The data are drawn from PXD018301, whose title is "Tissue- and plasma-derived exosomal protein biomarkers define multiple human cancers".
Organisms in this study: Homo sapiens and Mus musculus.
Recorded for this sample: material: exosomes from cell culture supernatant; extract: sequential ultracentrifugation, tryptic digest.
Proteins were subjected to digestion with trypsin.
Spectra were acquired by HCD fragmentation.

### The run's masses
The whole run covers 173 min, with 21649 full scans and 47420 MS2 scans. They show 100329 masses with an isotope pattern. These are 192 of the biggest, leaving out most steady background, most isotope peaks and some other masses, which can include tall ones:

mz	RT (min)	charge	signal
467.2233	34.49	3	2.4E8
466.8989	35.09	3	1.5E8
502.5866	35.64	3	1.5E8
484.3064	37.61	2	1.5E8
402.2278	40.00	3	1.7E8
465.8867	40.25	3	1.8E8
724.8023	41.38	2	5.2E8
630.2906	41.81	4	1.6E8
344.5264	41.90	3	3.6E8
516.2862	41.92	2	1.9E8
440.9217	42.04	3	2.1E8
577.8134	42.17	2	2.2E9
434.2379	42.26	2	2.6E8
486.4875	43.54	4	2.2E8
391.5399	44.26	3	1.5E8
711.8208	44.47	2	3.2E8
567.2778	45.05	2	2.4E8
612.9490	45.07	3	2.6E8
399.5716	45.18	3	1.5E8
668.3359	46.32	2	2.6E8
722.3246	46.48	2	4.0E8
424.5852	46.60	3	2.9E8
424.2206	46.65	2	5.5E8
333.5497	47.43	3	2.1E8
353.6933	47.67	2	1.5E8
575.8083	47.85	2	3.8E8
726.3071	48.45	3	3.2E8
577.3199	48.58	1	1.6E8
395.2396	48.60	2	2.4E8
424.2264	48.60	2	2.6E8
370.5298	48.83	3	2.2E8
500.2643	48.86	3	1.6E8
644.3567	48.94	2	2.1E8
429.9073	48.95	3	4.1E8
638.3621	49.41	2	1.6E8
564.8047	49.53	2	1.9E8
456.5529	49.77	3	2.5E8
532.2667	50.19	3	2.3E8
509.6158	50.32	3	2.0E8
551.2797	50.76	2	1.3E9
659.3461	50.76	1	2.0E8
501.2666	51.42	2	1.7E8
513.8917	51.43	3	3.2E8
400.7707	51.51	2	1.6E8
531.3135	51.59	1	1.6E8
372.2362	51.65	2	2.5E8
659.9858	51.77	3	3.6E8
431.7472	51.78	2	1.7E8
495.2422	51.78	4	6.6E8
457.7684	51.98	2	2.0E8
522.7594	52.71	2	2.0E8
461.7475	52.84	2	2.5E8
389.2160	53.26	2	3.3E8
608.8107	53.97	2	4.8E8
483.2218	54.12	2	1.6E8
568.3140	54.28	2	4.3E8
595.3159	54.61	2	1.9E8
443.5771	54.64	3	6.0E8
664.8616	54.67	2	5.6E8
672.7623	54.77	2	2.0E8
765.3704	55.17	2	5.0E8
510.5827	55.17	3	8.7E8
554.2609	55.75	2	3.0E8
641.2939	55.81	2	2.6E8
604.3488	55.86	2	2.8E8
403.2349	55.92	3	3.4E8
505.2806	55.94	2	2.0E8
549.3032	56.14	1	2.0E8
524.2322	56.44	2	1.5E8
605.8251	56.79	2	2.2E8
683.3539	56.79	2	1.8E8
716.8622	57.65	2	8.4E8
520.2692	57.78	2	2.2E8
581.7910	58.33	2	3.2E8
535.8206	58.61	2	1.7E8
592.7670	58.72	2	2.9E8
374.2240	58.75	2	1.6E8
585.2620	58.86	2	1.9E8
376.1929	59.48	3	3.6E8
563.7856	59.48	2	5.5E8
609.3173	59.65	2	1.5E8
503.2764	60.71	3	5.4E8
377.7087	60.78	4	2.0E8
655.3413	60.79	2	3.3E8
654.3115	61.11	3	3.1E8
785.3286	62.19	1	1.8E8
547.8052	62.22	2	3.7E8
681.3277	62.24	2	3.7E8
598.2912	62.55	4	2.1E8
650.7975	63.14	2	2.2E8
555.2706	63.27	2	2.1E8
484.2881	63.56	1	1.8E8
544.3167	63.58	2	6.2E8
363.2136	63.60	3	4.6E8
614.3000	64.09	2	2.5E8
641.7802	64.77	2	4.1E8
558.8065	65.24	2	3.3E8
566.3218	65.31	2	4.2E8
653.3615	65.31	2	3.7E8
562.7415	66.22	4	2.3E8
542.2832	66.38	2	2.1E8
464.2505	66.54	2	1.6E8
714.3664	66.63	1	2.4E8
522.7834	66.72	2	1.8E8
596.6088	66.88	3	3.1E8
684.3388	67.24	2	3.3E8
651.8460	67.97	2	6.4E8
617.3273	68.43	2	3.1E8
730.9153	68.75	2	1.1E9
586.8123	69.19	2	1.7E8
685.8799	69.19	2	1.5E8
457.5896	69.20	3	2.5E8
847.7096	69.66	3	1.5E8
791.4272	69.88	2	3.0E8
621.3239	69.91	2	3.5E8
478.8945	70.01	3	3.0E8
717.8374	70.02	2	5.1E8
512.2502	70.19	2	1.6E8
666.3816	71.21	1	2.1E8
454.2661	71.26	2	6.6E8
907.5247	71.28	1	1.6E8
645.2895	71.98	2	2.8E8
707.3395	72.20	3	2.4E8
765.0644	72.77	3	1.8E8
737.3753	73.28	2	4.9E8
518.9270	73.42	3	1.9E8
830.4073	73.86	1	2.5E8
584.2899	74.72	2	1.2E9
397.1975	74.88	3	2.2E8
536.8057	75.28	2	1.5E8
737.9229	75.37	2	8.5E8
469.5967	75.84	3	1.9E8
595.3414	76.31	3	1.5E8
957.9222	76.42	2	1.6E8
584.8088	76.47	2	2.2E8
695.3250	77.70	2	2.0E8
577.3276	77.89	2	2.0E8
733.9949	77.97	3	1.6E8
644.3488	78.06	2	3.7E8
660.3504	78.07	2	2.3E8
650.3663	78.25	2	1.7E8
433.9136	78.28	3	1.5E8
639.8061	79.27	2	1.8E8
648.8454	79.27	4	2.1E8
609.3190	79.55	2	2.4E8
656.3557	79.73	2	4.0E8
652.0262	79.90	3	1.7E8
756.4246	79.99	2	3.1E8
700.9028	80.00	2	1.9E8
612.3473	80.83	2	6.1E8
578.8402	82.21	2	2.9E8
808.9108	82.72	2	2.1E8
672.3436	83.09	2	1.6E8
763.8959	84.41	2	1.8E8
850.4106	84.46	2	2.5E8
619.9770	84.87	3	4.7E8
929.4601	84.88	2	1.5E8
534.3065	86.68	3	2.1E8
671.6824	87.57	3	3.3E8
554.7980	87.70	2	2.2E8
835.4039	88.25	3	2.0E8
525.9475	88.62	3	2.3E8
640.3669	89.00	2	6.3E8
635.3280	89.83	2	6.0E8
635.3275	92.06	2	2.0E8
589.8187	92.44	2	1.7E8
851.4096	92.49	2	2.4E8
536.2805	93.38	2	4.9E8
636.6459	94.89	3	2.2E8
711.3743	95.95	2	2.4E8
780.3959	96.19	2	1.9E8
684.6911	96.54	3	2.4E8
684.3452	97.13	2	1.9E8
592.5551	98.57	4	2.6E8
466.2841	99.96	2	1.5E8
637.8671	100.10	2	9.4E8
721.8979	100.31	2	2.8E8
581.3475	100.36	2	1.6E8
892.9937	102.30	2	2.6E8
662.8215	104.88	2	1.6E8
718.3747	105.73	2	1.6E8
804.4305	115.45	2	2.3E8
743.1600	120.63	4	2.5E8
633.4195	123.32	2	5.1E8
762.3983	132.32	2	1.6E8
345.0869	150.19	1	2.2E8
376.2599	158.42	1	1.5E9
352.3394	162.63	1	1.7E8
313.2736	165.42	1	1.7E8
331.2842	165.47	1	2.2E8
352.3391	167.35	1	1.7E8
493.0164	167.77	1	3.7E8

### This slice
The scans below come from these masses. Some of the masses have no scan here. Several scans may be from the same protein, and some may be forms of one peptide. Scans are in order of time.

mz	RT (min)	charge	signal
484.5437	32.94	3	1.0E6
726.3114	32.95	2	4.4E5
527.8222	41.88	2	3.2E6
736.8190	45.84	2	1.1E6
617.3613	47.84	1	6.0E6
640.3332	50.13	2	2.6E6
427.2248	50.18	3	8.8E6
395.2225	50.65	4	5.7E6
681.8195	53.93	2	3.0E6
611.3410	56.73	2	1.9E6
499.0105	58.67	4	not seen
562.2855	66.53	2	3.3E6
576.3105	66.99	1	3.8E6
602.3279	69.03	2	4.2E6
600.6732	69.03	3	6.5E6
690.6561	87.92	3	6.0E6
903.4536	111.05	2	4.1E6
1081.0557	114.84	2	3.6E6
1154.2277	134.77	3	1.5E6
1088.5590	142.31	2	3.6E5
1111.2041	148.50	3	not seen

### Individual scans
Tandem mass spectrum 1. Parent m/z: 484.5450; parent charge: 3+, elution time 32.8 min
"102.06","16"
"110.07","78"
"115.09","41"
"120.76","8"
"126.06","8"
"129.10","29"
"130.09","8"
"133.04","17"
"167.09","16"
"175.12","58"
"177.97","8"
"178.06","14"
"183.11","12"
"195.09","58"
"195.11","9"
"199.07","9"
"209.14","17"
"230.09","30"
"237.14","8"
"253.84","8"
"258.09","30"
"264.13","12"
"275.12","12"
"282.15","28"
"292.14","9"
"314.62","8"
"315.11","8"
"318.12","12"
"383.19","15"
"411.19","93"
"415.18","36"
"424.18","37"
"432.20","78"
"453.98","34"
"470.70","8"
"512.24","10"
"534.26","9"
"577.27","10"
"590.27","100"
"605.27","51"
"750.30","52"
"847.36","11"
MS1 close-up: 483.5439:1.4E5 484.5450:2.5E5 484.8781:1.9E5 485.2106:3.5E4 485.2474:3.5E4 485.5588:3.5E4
Explained peaks:
175.12 → y(1)+ +R
432.20 → y(3)+ +PC[Carbamidomethyl]
590.27 → y(5)+ +GT
750.30 → y(6)+ +C[Carbamidomethyl]
847.36 → y(7)+ +P
424.18 → y(7)++
195.09 → b(2)+ +GH
292.14 → b(3)+ +P
605.27 → b(6)+ +PSE
318.12 → y(2)-NH3+
415.18 → y(3)-NH3+
167.09 → a(2)+
577.27 → a(6)+
195.11 → int. PP
230.09 → int. PC[Carbamidomethyl]-CO
258.09 → int. PC[Carbamidomethyl]
264.13 → int. PPS-H2O
282.15 → int. PPS
315.11 → int. PC[Carbamidomethyl]G
411.19 → int. PPSE
102.06 → Imm-E
110.07 → Imm-H
133.04 → Imm-C(cam)
Hits:
1) GHPPSEPC[Carbamidomethyl]GTPC[Carbamidomethyl]R [99%]
Source protein: Sphingomyelin phosphodiesterase (SMPD1, P17405)

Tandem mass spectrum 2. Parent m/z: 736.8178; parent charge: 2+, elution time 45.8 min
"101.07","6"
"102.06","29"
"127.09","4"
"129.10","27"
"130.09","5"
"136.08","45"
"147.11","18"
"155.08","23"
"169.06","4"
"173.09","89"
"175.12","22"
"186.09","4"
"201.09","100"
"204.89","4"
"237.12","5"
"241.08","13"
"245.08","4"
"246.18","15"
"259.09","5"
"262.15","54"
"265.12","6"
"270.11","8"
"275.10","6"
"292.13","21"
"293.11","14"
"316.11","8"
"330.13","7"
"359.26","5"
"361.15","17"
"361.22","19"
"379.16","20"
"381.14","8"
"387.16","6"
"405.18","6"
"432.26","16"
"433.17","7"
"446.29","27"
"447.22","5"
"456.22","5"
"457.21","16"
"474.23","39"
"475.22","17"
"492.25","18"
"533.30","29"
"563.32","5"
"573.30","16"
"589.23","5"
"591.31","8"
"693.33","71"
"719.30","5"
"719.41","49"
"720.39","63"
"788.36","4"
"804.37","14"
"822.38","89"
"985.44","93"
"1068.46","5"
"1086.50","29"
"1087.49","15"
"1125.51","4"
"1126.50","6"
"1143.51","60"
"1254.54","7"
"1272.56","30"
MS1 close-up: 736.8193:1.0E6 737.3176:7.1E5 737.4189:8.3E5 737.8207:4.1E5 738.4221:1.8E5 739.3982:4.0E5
Explained peaks:
175.12 → y(1)+ +R
262.15 → y(2)+ +S
361.22 → y(3)+ +V
432.26 → y(4)+ +A
533.30 → y(5)+ +T
693.33 → y(6)+ +C[Carbamidomethyl]
822.38 → y(7)+ +E
985.44 → y(8)+ +Y
1086.50 → y(9)+ +T
1143.51 → y(10)+ +G
1272.56 → y(11)+ +E
201.09 → b(2)+ +AE
330.13 → b(3)+ +E
804.37 → y(7)-H2O+
1068.46 → y(9)-H2O+
1125.51 → y(10)-H2O+
1126.50 → y(10)-NH3+
1254.54 → y(11)-H2O+
173.09 → a(2)+
237.12 → int. TY-CO
241.08 → int. EE-H2O
259.09 → int. EE
265.12 → int. TY
275.10 → int. YE-H2O
293.11 → int. YE
316.11 → int. EEG
102.06 → Imm-E
136.08 → Imm-Y
Hits:
1) AEEGTYEC[Carbamidomethyl]TAVSR [99%]
Source protein: Hemicentin-2 (HMCN2, Q8NDA2)

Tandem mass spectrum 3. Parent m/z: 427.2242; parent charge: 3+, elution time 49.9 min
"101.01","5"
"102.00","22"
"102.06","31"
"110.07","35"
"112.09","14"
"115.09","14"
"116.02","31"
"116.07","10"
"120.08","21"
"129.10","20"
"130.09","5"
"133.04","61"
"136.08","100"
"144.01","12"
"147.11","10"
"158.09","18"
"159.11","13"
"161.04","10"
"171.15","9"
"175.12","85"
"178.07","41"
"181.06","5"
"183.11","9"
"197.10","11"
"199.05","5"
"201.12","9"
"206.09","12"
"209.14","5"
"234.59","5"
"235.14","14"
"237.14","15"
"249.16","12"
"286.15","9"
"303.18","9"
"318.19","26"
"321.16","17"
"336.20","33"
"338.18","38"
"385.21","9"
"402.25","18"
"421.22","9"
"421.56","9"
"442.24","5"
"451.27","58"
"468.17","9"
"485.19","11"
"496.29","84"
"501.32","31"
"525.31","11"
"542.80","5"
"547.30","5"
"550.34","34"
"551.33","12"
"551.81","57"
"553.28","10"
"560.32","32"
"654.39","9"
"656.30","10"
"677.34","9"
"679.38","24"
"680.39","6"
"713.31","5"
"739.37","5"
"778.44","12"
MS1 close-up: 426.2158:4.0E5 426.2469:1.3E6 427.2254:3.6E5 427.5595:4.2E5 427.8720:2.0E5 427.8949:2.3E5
Explained peaks:
175.12 → y(1)+ +R
338.18 → y(2)+ +Y
451.27 → y(3)+ +L
550.34 → y(4)+ +V
679.38 → y(5)+ +E
778.44 → y(6)+ +V
496.29 → y(8)++ +GR
560.32 → y(9)++ +Q
553.28 → b(9)++
158.09 → y(1)-NH3+
321.16 → y(2)-NH3+
551.81 → y(9)-NH3++
485.19 → b(4)-NH3+
713.31 → b(6)-NH3+
133.04 → a(1)+
421.22 → parent-H2O+++
442.24 → int. GRVE
102.06 → Imm-E
112.09 → Imm-R-NH3
136.08 → Imm-Y
421.56 → parent-H2O+++ isotope
Hits:
1) C[Carbamidomethyl]QGRVEVLYR [99%]
Source protein: Scavenger receptor cysteine-rich domain-containing protein DMBT1 (DMBT1, Q9UGM3)

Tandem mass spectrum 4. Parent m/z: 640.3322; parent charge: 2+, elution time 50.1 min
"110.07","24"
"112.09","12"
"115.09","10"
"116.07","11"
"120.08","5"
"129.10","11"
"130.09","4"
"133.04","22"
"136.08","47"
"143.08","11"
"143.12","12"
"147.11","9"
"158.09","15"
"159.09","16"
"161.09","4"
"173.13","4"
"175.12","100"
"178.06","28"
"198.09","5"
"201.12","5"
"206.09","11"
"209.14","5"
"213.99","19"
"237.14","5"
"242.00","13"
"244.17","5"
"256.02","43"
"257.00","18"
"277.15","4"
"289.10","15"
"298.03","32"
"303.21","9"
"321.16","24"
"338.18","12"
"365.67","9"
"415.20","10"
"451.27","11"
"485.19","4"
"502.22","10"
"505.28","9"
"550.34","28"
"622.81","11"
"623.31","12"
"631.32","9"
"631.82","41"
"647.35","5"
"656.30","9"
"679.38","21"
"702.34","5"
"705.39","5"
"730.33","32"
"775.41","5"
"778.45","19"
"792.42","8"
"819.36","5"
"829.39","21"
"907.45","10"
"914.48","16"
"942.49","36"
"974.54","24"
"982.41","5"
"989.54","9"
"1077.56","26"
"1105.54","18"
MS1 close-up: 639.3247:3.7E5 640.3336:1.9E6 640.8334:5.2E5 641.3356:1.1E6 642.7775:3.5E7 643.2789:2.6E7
The same neutral mass as scan 3, at another charge and at about the same time. Recurring here: that scan's y(1)+, y(2)+, y(3)+, y(4)+, y(5)+ and y(6)+.
Explained peaks:
175.12 → y(1)+ +R
338.18 → y(2)+ +Y
451.27 → y(3)+ +L
550.34 → y(4)+ +V
679.38 → y(5)+ +E
778.45 → y(6)+ +V
289.10 → b(2)+ +C[Carbamidomethyl]Q
502.22 → b(4)+ +GR
730.33 → b(6)+ +VE
365.67 → b(6)++
829.39 → b(7)+ +V
415.20 → b(7)++
942.49 → b(8)+ +L
158.09 → y(1)-NH3+
321.16 → y(2)-NH3+
974.54 → y(8)-NH3+
485.19 → b(4)-NH3+
133.04 → a(1)+
702.34 → a(6)+
914.48 → a(8)+
631.32 → parent-H2O++
631.82 → parent-NH3++
277.15 → int. LY
112.09 → Imm-R-NH3
136.08 → Imm-Y
Hits:
1) C[Carbamidomethyl]QGRVEVLYR [99%]
Source protein: Scavenger receptor cysteine-rich domain-containing protein DMBT1 (DMBT1, Q9UGM3)

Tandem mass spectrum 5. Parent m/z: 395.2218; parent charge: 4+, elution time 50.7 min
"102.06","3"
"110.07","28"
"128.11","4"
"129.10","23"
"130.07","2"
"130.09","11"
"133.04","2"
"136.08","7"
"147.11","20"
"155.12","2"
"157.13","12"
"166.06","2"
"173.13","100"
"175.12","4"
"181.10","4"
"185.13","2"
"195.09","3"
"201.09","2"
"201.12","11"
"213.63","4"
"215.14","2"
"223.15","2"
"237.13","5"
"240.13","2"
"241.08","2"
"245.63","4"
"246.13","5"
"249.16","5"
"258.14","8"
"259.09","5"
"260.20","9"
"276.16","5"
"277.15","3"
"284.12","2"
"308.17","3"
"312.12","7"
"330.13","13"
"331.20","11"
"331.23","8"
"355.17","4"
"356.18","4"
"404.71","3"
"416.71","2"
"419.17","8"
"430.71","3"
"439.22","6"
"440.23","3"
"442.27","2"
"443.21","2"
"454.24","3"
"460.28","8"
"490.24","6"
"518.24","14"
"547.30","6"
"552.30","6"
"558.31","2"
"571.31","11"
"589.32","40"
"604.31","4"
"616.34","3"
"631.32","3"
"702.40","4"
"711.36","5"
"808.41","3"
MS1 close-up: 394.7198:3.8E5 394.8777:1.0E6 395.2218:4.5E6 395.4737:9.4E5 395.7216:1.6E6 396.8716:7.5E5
Explained peaks:
147.11 → y(1)+ +K
260.20 → y(2)+ +L
711.36 → y(6)+
356.18 → y(6)++
808.41 → y(7)+ +P
404.71 → y(7)++
237.13 → b(2)+ +VH
440.23 → b(12)+++
129.10 → y(1)-H2O+
130.09 → y(1)-NH3+
110.07 → Imm-H
133.04 → Imm-C(cam)
Hits:
1) VHIIGHIPPGHC[Carbamidomethyl]LK [90%]
Source protein: Sphingomyelin phosphodiesterase (SMPD1, P17405)

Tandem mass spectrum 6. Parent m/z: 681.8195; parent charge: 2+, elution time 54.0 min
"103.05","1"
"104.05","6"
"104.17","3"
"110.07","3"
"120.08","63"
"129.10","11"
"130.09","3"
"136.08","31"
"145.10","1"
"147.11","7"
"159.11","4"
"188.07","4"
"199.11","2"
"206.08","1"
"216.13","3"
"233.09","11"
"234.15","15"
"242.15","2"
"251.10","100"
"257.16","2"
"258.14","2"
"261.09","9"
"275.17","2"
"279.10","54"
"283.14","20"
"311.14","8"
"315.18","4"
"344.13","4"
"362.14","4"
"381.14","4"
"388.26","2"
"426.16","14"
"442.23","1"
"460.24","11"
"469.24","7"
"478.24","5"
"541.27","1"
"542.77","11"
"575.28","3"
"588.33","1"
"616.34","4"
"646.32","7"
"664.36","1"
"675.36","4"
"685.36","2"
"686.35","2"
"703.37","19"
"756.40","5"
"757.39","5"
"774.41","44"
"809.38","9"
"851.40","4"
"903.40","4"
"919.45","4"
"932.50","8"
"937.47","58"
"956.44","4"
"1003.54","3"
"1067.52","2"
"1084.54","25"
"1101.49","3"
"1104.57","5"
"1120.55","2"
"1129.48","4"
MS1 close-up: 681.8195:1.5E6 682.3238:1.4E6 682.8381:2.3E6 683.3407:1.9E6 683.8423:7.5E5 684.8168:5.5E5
Explained peaks:
147.11 → y(1)+ +K
234.15 → y(2)+ +S
460.24 → y(4)+ +PE
616.34 → y(5)+ +R
703.37 → y(6)+ +S
774.41 → y(7)+ +A
937.47 → y(8)+ +Y
469.24 → y(8)++
1084.54 → y(9)+ +F
542.77 → y(9)++
279.10 → b(2)+ +DY
426.16 → b(3)+ +F
903.40 → b(7)+
129.10 → y(1)-H2O+
130.09 → y(1)-NH3+
216.13 → y(2)-H2O+
442.23 → y(4)-H2O+
685.36 → y(6)-H2O+
686.35 → y(6)-NH3+
756.40 → y(7)-H2O+
757.39 → y(7)-NH3+
919.45 → y(8)-H2O+
1067.52 → y(9)-NH3+
261.09 → b(2)-H2O+
251.10 → a(2)+
283.14 → int. YF-CO
311.14 → int. YF
315.18 → int. ASR
478.24 → int. YASR
120.08 → Imm-F
136.08 → Imm-Y
Hits:
1) DYFYASRPESK [99%]
Source protein: N-acetylgalactosaminyltransferase 7 (Galnt7, Q80VA0, Mus musculus)

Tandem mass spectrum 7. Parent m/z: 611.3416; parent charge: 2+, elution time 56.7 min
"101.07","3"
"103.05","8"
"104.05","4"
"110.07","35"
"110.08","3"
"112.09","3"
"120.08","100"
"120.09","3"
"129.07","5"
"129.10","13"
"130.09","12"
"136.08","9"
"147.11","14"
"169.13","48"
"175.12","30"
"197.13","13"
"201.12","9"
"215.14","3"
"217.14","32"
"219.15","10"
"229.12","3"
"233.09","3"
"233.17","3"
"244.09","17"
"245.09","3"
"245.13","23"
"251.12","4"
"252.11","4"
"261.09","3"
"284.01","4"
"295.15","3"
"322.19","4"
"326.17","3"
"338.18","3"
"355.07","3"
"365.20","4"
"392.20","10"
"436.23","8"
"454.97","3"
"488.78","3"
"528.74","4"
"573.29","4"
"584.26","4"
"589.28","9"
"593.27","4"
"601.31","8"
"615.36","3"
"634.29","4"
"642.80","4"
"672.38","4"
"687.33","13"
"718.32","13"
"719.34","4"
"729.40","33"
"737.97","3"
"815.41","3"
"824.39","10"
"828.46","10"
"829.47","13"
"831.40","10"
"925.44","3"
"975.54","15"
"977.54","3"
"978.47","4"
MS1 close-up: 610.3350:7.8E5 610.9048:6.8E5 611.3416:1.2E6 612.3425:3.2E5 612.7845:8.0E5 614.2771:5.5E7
Explained peaks:
147.11 → y(1)+ +K
672.38 → y(6)+
729.40 → y(7)+ +G
365.20 → y(7)++
828.46 → y(8)+ +V
975.54 → y(9)+ +F
245.13 → b(2)+ +IM
392.20 → b(3)+ +F
129.10 → y(1)-H2O+
130.09 → y(1)-NH3+
217.14 → a(2)+
104.05 → Imm-M
112.09 → Imm-R-NH3
120.08 → Imm-F
Hits:
1) IMFVGGPNTRK at M+2 [90%]
Source protein: 3-hydroxyanthranilate 3,4-dioxygenase (Haao, Q78JT3, Mus musculus)

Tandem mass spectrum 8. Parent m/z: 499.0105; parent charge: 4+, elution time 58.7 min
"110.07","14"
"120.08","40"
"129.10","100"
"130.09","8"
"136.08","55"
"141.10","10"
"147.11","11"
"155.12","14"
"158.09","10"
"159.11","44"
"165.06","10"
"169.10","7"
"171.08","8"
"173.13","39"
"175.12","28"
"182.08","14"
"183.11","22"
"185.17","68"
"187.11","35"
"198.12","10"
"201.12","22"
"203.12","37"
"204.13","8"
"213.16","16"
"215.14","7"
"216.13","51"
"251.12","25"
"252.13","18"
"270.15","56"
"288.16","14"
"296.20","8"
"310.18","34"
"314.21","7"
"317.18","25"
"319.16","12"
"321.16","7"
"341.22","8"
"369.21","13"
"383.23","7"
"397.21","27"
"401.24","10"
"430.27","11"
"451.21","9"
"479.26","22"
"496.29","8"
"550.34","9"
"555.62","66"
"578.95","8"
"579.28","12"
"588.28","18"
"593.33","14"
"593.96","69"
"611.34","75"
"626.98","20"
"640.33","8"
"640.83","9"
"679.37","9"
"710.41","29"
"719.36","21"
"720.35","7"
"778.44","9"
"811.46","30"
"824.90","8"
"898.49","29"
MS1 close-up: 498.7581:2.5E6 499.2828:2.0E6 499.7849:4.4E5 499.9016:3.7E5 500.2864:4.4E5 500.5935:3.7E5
Explained peaks:
175.12 → y(1)+ +R
550.34 → y(4)+ +VLY
679.37 → y(5)+ +E
778.44 → y(6)+ +V
496.29 → y(8)++ +GR
640.33 → y(10)++ +C[Carbamidomethyl]Q
479.26 → y(11)+++ +R
555.62 → y(14)+++ +GGD
593.96 → y(15)+++ +N[Deamidated]
626.98 → y(16)+++ +V
213.16 → b(2)+ +LV
158.09 → y(1)-NH3+
321.16 → y(2)-NH3+
310.18 → b(3)-H2O+
185.17 → a(2)+
136.08 → Imm-Y
640.83 → y(10)++ isotope
Hits:
1) LVN[Deamidated]GGDRC[Carbamidomethyl]QGRVEVLYR at M+1 [65%]
2) LVNGGDRC[Carbamidomethyl]QGRVEVLYR at M+2 [25%]
The 1 Da shift has two readings: isotope or deamidation.
Source protein: Scavenger receptor cysteine-rich domain-containing protein DMBT1 (DMBT1, Q9UGM3)

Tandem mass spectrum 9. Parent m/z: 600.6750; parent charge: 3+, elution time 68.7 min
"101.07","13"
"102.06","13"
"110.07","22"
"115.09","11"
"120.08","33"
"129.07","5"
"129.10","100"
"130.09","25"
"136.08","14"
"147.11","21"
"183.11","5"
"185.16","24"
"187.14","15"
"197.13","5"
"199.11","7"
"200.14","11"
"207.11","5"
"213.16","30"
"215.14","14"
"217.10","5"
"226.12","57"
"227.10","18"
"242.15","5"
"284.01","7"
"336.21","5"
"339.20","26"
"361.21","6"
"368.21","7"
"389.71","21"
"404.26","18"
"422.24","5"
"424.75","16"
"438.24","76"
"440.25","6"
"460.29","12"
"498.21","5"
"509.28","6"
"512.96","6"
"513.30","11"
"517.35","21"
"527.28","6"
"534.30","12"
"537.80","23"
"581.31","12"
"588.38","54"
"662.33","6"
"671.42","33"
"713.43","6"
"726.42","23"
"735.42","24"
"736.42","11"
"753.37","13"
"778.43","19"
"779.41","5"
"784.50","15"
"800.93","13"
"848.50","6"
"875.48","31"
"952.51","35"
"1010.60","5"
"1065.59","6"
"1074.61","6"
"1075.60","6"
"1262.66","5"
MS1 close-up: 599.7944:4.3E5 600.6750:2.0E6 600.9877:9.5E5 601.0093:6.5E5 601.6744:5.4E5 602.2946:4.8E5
Explained peaks: none
Hits: unknown

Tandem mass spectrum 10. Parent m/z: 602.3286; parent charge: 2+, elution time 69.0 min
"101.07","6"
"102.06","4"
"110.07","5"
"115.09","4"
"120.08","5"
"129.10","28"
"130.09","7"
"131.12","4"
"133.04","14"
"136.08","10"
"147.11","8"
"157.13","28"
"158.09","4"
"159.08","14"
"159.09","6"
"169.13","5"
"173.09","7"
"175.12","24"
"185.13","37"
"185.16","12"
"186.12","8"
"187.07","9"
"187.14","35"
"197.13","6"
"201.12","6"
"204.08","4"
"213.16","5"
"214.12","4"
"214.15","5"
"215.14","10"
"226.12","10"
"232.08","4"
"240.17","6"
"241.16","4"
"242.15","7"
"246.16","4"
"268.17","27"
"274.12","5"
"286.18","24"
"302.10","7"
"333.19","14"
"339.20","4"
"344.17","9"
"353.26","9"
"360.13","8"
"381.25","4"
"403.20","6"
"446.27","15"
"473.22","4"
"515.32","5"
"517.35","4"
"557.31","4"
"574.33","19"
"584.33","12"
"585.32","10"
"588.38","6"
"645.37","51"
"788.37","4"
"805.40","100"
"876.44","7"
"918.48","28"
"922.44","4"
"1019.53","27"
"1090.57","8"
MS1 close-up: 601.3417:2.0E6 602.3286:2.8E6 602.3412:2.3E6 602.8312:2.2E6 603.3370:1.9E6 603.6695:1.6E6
Explained peaks:
175.12 → y(1)+ +R
246.16 → y(2)+ +A
333.19 → y(3)+ +S
446.27 → y(4)+ +L
574.33 → y(5)+ +Q
645.37 → y(6)+ +A
805.40 → y(7)+ +C[Carbamidomethyl]
403.20 → y(7)++
918.48 → y(8)+ +L
1019.53 → y(9)+ +T
1090.57 → y(10)+ +A
185.13 → b(2)+ +LA
286.18 → b(3)+ +T
158.09 → y(1)-NH3+
788.37 → y(7)-NH3+
268.17 → b(3)-H2O+
381.25 → b(4)-H2O+
157.13 → a(2)+
159.08 → int. SA
173.09 → int. AT
187.14 → int. TL-CO
197.13 → int. TL-H2O
201.12 → int. LS
204.08 → int. C[Carbamidomethyl]A-CO
214.15 → int. QL-CO
215.14 → int. TL
232.08 → int. C[Carbamidomethyl]A
242.15 → int. QL
274.12 → int. LC[Carbamidomethyl]
360.13 → int. C[Carbamidomethyl]AQ
473.22 → int. LC[Carbamidomethyl]AQ
101.07 → Imm-Q
133.04 → Imm-C(cam)
Hits:
1) LATLC[Carbamidomethyl]AQLSAR [99%]
Source protein: Sphingomyelin phosphodiesterase (SMPD1, P17405)

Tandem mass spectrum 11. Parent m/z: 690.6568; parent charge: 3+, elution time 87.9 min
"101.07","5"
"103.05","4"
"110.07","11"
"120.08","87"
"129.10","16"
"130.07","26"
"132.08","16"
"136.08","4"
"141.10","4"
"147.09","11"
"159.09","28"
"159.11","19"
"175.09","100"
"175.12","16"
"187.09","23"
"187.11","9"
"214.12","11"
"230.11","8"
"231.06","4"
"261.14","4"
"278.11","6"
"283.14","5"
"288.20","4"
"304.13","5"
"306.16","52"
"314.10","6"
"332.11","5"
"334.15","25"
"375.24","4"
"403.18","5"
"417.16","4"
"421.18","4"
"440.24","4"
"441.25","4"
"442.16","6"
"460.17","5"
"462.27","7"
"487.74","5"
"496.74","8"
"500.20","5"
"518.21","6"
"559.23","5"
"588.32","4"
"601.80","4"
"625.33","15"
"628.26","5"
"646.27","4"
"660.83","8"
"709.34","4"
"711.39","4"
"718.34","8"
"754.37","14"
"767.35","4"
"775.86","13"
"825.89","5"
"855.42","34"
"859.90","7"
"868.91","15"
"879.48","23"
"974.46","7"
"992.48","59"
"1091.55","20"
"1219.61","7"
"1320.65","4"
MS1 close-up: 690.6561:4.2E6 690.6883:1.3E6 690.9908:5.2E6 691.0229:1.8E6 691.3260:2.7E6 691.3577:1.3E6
Explained peaks:
175.12 → y(1)+ +R
288.20 → y(2)+ +L
375.24 → y(3)+ +S
462.27 → y(4)+ +S
625.33 → y(5)+ +Y
754.37 → y(6)+ +E
855.42 → y(7)+ +T
992.48 → y(8)+ +H
496.74 → y(8)++
1091.55 → y(9)+ +V
1219.61 → y(10)+ +Q
1320.65 → y(11)+ +T
660.83 → y(11)++
718.34 → y(12)++ +D
775.86 → y(13)++ +D
868.91 → y(15)++ +SV
334.15 → b(2)+ +FW
421.18 → b(3)+ +S
974.46 → y(8)-H2O+
487.74 → y(8)-H2O++
601.80 → y(10)-NH3++
709.34 → y(12)-H2O++
859.90 → y(15)-H2O++
403.18 → b(3)-H2O+
306.16 → a(2)+
159.11 → int. SV-CO
187.11 → int. SV
230.11 → int. TQ
231.06 → int. DD
314.10 → int. DDT-H2O
332.11 → int. DDT
417.16 → int. SVDD
460.17 → int. DDTQ
101.07 → Imm-Q
110.07 → Imm-H
120.08 → Imm-F
136.08 → Imm-Y
159.09 → Imm-W
Hits:
1) FWSVDDTQVHTEYSSLR [99%]
Source protein: 4-hydroxyphenylpyruvate dioxygenase (HPD, P32754)

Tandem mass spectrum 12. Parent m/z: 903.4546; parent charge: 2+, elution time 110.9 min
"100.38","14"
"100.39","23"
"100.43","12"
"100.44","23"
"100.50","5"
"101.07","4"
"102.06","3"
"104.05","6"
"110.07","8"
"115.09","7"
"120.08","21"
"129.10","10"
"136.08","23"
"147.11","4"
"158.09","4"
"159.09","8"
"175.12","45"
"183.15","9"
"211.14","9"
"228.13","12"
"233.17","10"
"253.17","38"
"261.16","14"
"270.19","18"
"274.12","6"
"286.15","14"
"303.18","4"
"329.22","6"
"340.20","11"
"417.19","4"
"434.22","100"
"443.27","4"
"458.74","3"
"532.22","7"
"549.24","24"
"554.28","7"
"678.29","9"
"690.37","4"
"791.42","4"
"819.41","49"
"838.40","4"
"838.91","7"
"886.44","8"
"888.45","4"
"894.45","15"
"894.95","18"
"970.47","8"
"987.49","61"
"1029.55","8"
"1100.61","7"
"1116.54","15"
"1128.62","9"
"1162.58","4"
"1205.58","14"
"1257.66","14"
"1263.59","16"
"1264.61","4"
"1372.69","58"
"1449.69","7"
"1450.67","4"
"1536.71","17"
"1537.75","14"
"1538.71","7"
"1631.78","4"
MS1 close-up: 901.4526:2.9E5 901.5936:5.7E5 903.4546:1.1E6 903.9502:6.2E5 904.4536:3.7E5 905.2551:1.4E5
Explained peaks:
175.12 → y(1)+ +R
303.18 → y(2)+ +Q
434.22 → y(3)+ +M
549.24 → y(4)+ +D
678.29 → y(5)+ +E
987.49 → y(8)+ +PLV
1116.54 → y(9)+ +E
1263.59 → y(10)+ +F
1449.69 → y(11)+ +W
1536.71 → y(12)+ +S
690.37 → b(5)+
819.41 → b(6)+ +E
458.74 → b(7)++ +P
1029.55 → b(8)+ +L
1128.62 → b(9)+ +V
1257.66 → b(10)+ +E
1372.69 → b(11)+ +D
1631.78 → b(13)+ +MQ
158.09 → y(1)-NH3+
286.15 → y(2)-NH3+
417.19 → y(3)-NH3+
532.22 → y(4)-NH3+
970.47 → y(8)-NH3+
329.22 → a(3)+
1100.61 → a(9)+
894.45 → parent-H2O++
894.95 → parent-NH3++
183.15 → int. PL-CO
211.14 → int. PL
274.12 → int. SW
554.28 → int. PLVED
101.07 → Imm-Q
102.06 → Imm-E
104.05 → Imm-M
120.08 → Imm-F
159.09 → Imm-W
Hits:
1) [Formyl]-LKSWFEPLVEDMQR [80%]
Source protein: Apolipoprotein E (APOE, P02649), if the peptide is right

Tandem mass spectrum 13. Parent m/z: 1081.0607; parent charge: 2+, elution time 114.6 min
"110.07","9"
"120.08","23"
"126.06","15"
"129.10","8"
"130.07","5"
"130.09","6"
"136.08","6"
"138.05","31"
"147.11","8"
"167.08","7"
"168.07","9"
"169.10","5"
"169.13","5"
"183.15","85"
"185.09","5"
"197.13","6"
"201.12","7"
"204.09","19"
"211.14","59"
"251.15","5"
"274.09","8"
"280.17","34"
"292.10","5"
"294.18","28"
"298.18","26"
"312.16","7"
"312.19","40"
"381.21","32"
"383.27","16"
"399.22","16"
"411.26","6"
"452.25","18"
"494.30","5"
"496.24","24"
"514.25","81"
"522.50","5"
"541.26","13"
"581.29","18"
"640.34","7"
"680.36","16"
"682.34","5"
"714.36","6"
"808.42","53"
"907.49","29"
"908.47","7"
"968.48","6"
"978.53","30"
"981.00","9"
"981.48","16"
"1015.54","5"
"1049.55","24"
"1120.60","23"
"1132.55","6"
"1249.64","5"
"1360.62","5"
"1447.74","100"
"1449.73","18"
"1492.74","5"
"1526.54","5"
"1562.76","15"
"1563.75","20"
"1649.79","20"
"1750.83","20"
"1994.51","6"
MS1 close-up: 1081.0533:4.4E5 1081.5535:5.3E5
Explained peaks: none
Hits: no peptide assigned

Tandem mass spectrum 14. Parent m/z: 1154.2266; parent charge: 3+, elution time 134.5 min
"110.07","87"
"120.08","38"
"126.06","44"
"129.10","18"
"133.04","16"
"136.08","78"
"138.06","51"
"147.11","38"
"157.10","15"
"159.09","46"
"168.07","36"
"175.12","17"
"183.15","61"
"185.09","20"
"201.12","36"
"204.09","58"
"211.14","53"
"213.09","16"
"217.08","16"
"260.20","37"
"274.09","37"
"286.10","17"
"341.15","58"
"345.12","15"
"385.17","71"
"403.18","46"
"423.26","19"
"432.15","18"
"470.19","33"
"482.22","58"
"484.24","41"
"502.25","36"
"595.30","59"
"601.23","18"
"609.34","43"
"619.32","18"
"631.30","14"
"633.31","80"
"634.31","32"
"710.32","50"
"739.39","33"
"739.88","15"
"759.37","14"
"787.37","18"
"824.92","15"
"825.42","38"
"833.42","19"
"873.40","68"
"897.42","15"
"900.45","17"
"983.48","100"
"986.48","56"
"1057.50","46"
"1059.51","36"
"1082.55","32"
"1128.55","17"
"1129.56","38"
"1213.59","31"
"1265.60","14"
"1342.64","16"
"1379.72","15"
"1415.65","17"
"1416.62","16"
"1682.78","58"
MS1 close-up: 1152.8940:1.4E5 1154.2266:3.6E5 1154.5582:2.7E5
Explained peaks:
147.11 → y(1)+ +K
260.20 → y(2)+ +L
423.26 → y(3)+ +Y
609.34 → y(4)+ +W
825.42 → y(6)+ +SE
983.48 → y(8)+ +SA
1082.55 → y(9)+ +V
1213.59 → y(10)+ +M
1342.64 → y(11)+ +E
1682.78 → y(14)+ +PDQ
211.14 → b(2)+ +LP
634.31 → b(11)++
129.10 → y(1)-H2O+
183.15 → a(2)+
341.15 → int. QPD
470.19 → int. PDQE
601.23 → int. PDQEM
110.07 → Imm-H
136.08 → Imm-Y
159.09 → Imm-W
Hits:
1) LPKCSLEMIDHIVGNQPDQEMVSASEWYLK [90%]
Source protein: 4-hydroxyphenylpyruvate dioxygenase (HPD, P32754)

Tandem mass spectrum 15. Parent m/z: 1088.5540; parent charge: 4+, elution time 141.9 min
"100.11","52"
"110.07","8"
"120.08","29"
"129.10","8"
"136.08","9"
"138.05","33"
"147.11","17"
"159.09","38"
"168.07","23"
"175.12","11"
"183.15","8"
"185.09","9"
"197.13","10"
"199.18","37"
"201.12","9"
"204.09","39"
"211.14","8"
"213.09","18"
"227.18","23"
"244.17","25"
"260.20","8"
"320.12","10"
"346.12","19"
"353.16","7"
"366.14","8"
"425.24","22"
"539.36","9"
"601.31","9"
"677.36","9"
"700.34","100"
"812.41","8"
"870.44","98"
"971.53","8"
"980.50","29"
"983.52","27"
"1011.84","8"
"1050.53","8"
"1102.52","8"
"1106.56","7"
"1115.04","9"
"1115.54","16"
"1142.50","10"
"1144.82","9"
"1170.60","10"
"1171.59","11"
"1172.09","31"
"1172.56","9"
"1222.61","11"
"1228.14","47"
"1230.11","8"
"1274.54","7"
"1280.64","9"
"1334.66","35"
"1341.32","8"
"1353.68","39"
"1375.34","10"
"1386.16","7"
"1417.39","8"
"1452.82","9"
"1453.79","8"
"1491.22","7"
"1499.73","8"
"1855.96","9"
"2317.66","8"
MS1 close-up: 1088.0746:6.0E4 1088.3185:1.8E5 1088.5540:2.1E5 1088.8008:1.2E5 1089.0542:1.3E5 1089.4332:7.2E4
Explained peaks:
175.12 → y(1)+ +R
700.34 → y(6)+
870.44 → y(8)+ +GL
983.52 → y(9)+ +L
1353.68 → y(12)+ +PSW
677.36 → y(12)++
1050.53 → b(17)++
1115.04 → b(18)++ +E
1171.59 → b(19)++ +L
1228.14 → b(20)++ +L
201.12 → a(2)+
120.08 → Imm-F
159.09 → Imm-W
1115.54 → b(18)++ isotope
1172.09 → b(19)++ isotope
Hits:
1) DIQMPDGIRREEFVQWVELLPDTQTPSWLGLPNNAER at M+1 [75%]
Source protein: Cytoplasmic dynein 1 heavy chain 1 (DYNC1H1, Q14204), if the peptide is right

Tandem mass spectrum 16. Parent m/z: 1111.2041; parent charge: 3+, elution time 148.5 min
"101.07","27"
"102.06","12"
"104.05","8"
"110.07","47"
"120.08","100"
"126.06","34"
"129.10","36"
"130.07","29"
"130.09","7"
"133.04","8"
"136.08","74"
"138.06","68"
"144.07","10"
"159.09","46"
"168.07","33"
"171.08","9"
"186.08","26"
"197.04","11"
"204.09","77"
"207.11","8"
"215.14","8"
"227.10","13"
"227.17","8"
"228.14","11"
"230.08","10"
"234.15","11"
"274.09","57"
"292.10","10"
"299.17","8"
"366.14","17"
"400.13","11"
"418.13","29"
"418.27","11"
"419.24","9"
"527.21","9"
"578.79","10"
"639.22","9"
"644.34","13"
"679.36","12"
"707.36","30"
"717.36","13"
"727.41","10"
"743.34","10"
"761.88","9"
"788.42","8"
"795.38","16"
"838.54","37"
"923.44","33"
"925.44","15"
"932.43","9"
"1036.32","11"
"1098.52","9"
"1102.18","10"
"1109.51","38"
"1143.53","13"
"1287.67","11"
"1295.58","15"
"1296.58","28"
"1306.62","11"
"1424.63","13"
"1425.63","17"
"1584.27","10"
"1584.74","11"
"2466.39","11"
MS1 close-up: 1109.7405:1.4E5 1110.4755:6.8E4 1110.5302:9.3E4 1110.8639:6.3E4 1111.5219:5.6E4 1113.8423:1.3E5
Explained peaks:
419.24 → y(3)+ +IMR
795.38 → y(6)+ +FND
923.44 → y(8)+ +GA
1109.51 → y(9)+ +W
1295.58 → y(11)+ +GE
1424.63 → y(12)+ +E
707.36 → b(5)+
1287.67 → b(10)+
644.34 → b(10)++
578.79 → b(9)-H2O++
717.36 → b(11)-NH3++
101.07 → a(1)+
679.36 → a(5)+
102.06 → Imm-E
104.05 → Imm-M
120.08 → Imm-F
136.08 → Imm-Y
159.09 → Imm-W
1296.58 → y(11)+ isotope
1425.63 → y(12)+ isotope
Hits:
1) QRFQFPPSWLYIDNIEGEWGAFNDIMR at M+2 [85%]
Source protein: Cytoplasmic dynein 1 heavy chain 1 (DYNC1H1, Q14204)

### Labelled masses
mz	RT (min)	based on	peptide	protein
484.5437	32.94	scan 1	GHPPSEPC[Carbamidomethyl]GTPC[Carbamidomethyl]R	SMPD1
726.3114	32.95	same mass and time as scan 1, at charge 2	GHPPSEPC[Carbamidomethyl]GTPC[Carbamidomethyl]R	SMPD1
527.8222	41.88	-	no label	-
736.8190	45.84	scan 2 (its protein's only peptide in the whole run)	AEEGTYEC[Carbamidomethyl]TAVSR	HMCN2 (rests on one peptide)
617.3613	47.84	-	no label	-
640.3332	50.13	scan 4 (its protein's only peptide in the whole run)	C[Carbamidomethyl]QGRVEVLYR	DMBT1 (rests on one peptide)
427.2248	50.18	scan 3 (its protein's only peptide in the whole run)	C[Carbamidomethyl]QGRVEVLYR	DMBT1 (rests on one peptide)
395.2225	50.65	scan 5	VHIIGHIPPGHC[Carbamidomethyl]LK	SMPD1
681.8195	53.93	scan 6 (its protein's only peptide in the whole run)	DYFYASRPESK	Galnt7 (rests on one peptide)
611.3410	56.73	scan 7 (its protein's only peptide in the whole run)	IMFVGGPNTRK at M+2	Haao (rests on one peptide)
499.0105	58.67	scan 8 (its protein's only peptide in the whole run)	LVN[Deamidated]GGDRC[Carbamidomethyl]QGRVEVLYR at M+1 (uncertain)	DMBT1 (rests on one peptide)
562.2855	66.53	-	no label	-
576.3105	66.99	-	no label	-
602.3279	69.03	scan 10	LATLC[Carbamidomethyl]AQLSAR	SMPD1
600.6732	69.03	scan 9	no label	-
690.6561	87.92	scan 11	FWSVDDTQVHTEYSSLR	HPD
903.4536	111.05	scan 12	[Formyl]-LKSWFEPLVEDMQR (uncertain)	APOE, if the peptide is right
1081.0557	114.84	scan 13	no label	-
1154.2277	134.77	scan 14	LPKCSLEMIDHIVGNQPDQEMVSASEWYLK	HPD
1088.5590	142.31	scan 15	DIQMPDGIRREEFVQWVELLPDTQTPSWLGLPNNAER at M+1 (uncertain)	DYNC1H1, if the peptide is right
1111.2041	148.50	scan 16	QRFQFPPSWLYIDNIEGEWGAFNDIMR at M+2	DYNC1H1

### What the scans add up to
- Scans 1, 5 and 10: 3 peptides of Sphingomyelin phosphodiesterase (SMPD1, P17405). These scans cover residues 422-435 and 579-602 of its 631 residues.
- Scans 3, 4 and 8: 2 peptides of Scavenger receptor cysteine-rich domain-containing protein DMBT1 (DMBT1, Q9UGM3). These scans cover residues 365-381 of its 2413 residues.
- Scans 11 and 14: 2 peptides of 4-hydroxyphenylpyruvate dioxygenase (HPD, P32754). These scans cover residues 173-202 and 209-225 of its 393 residues.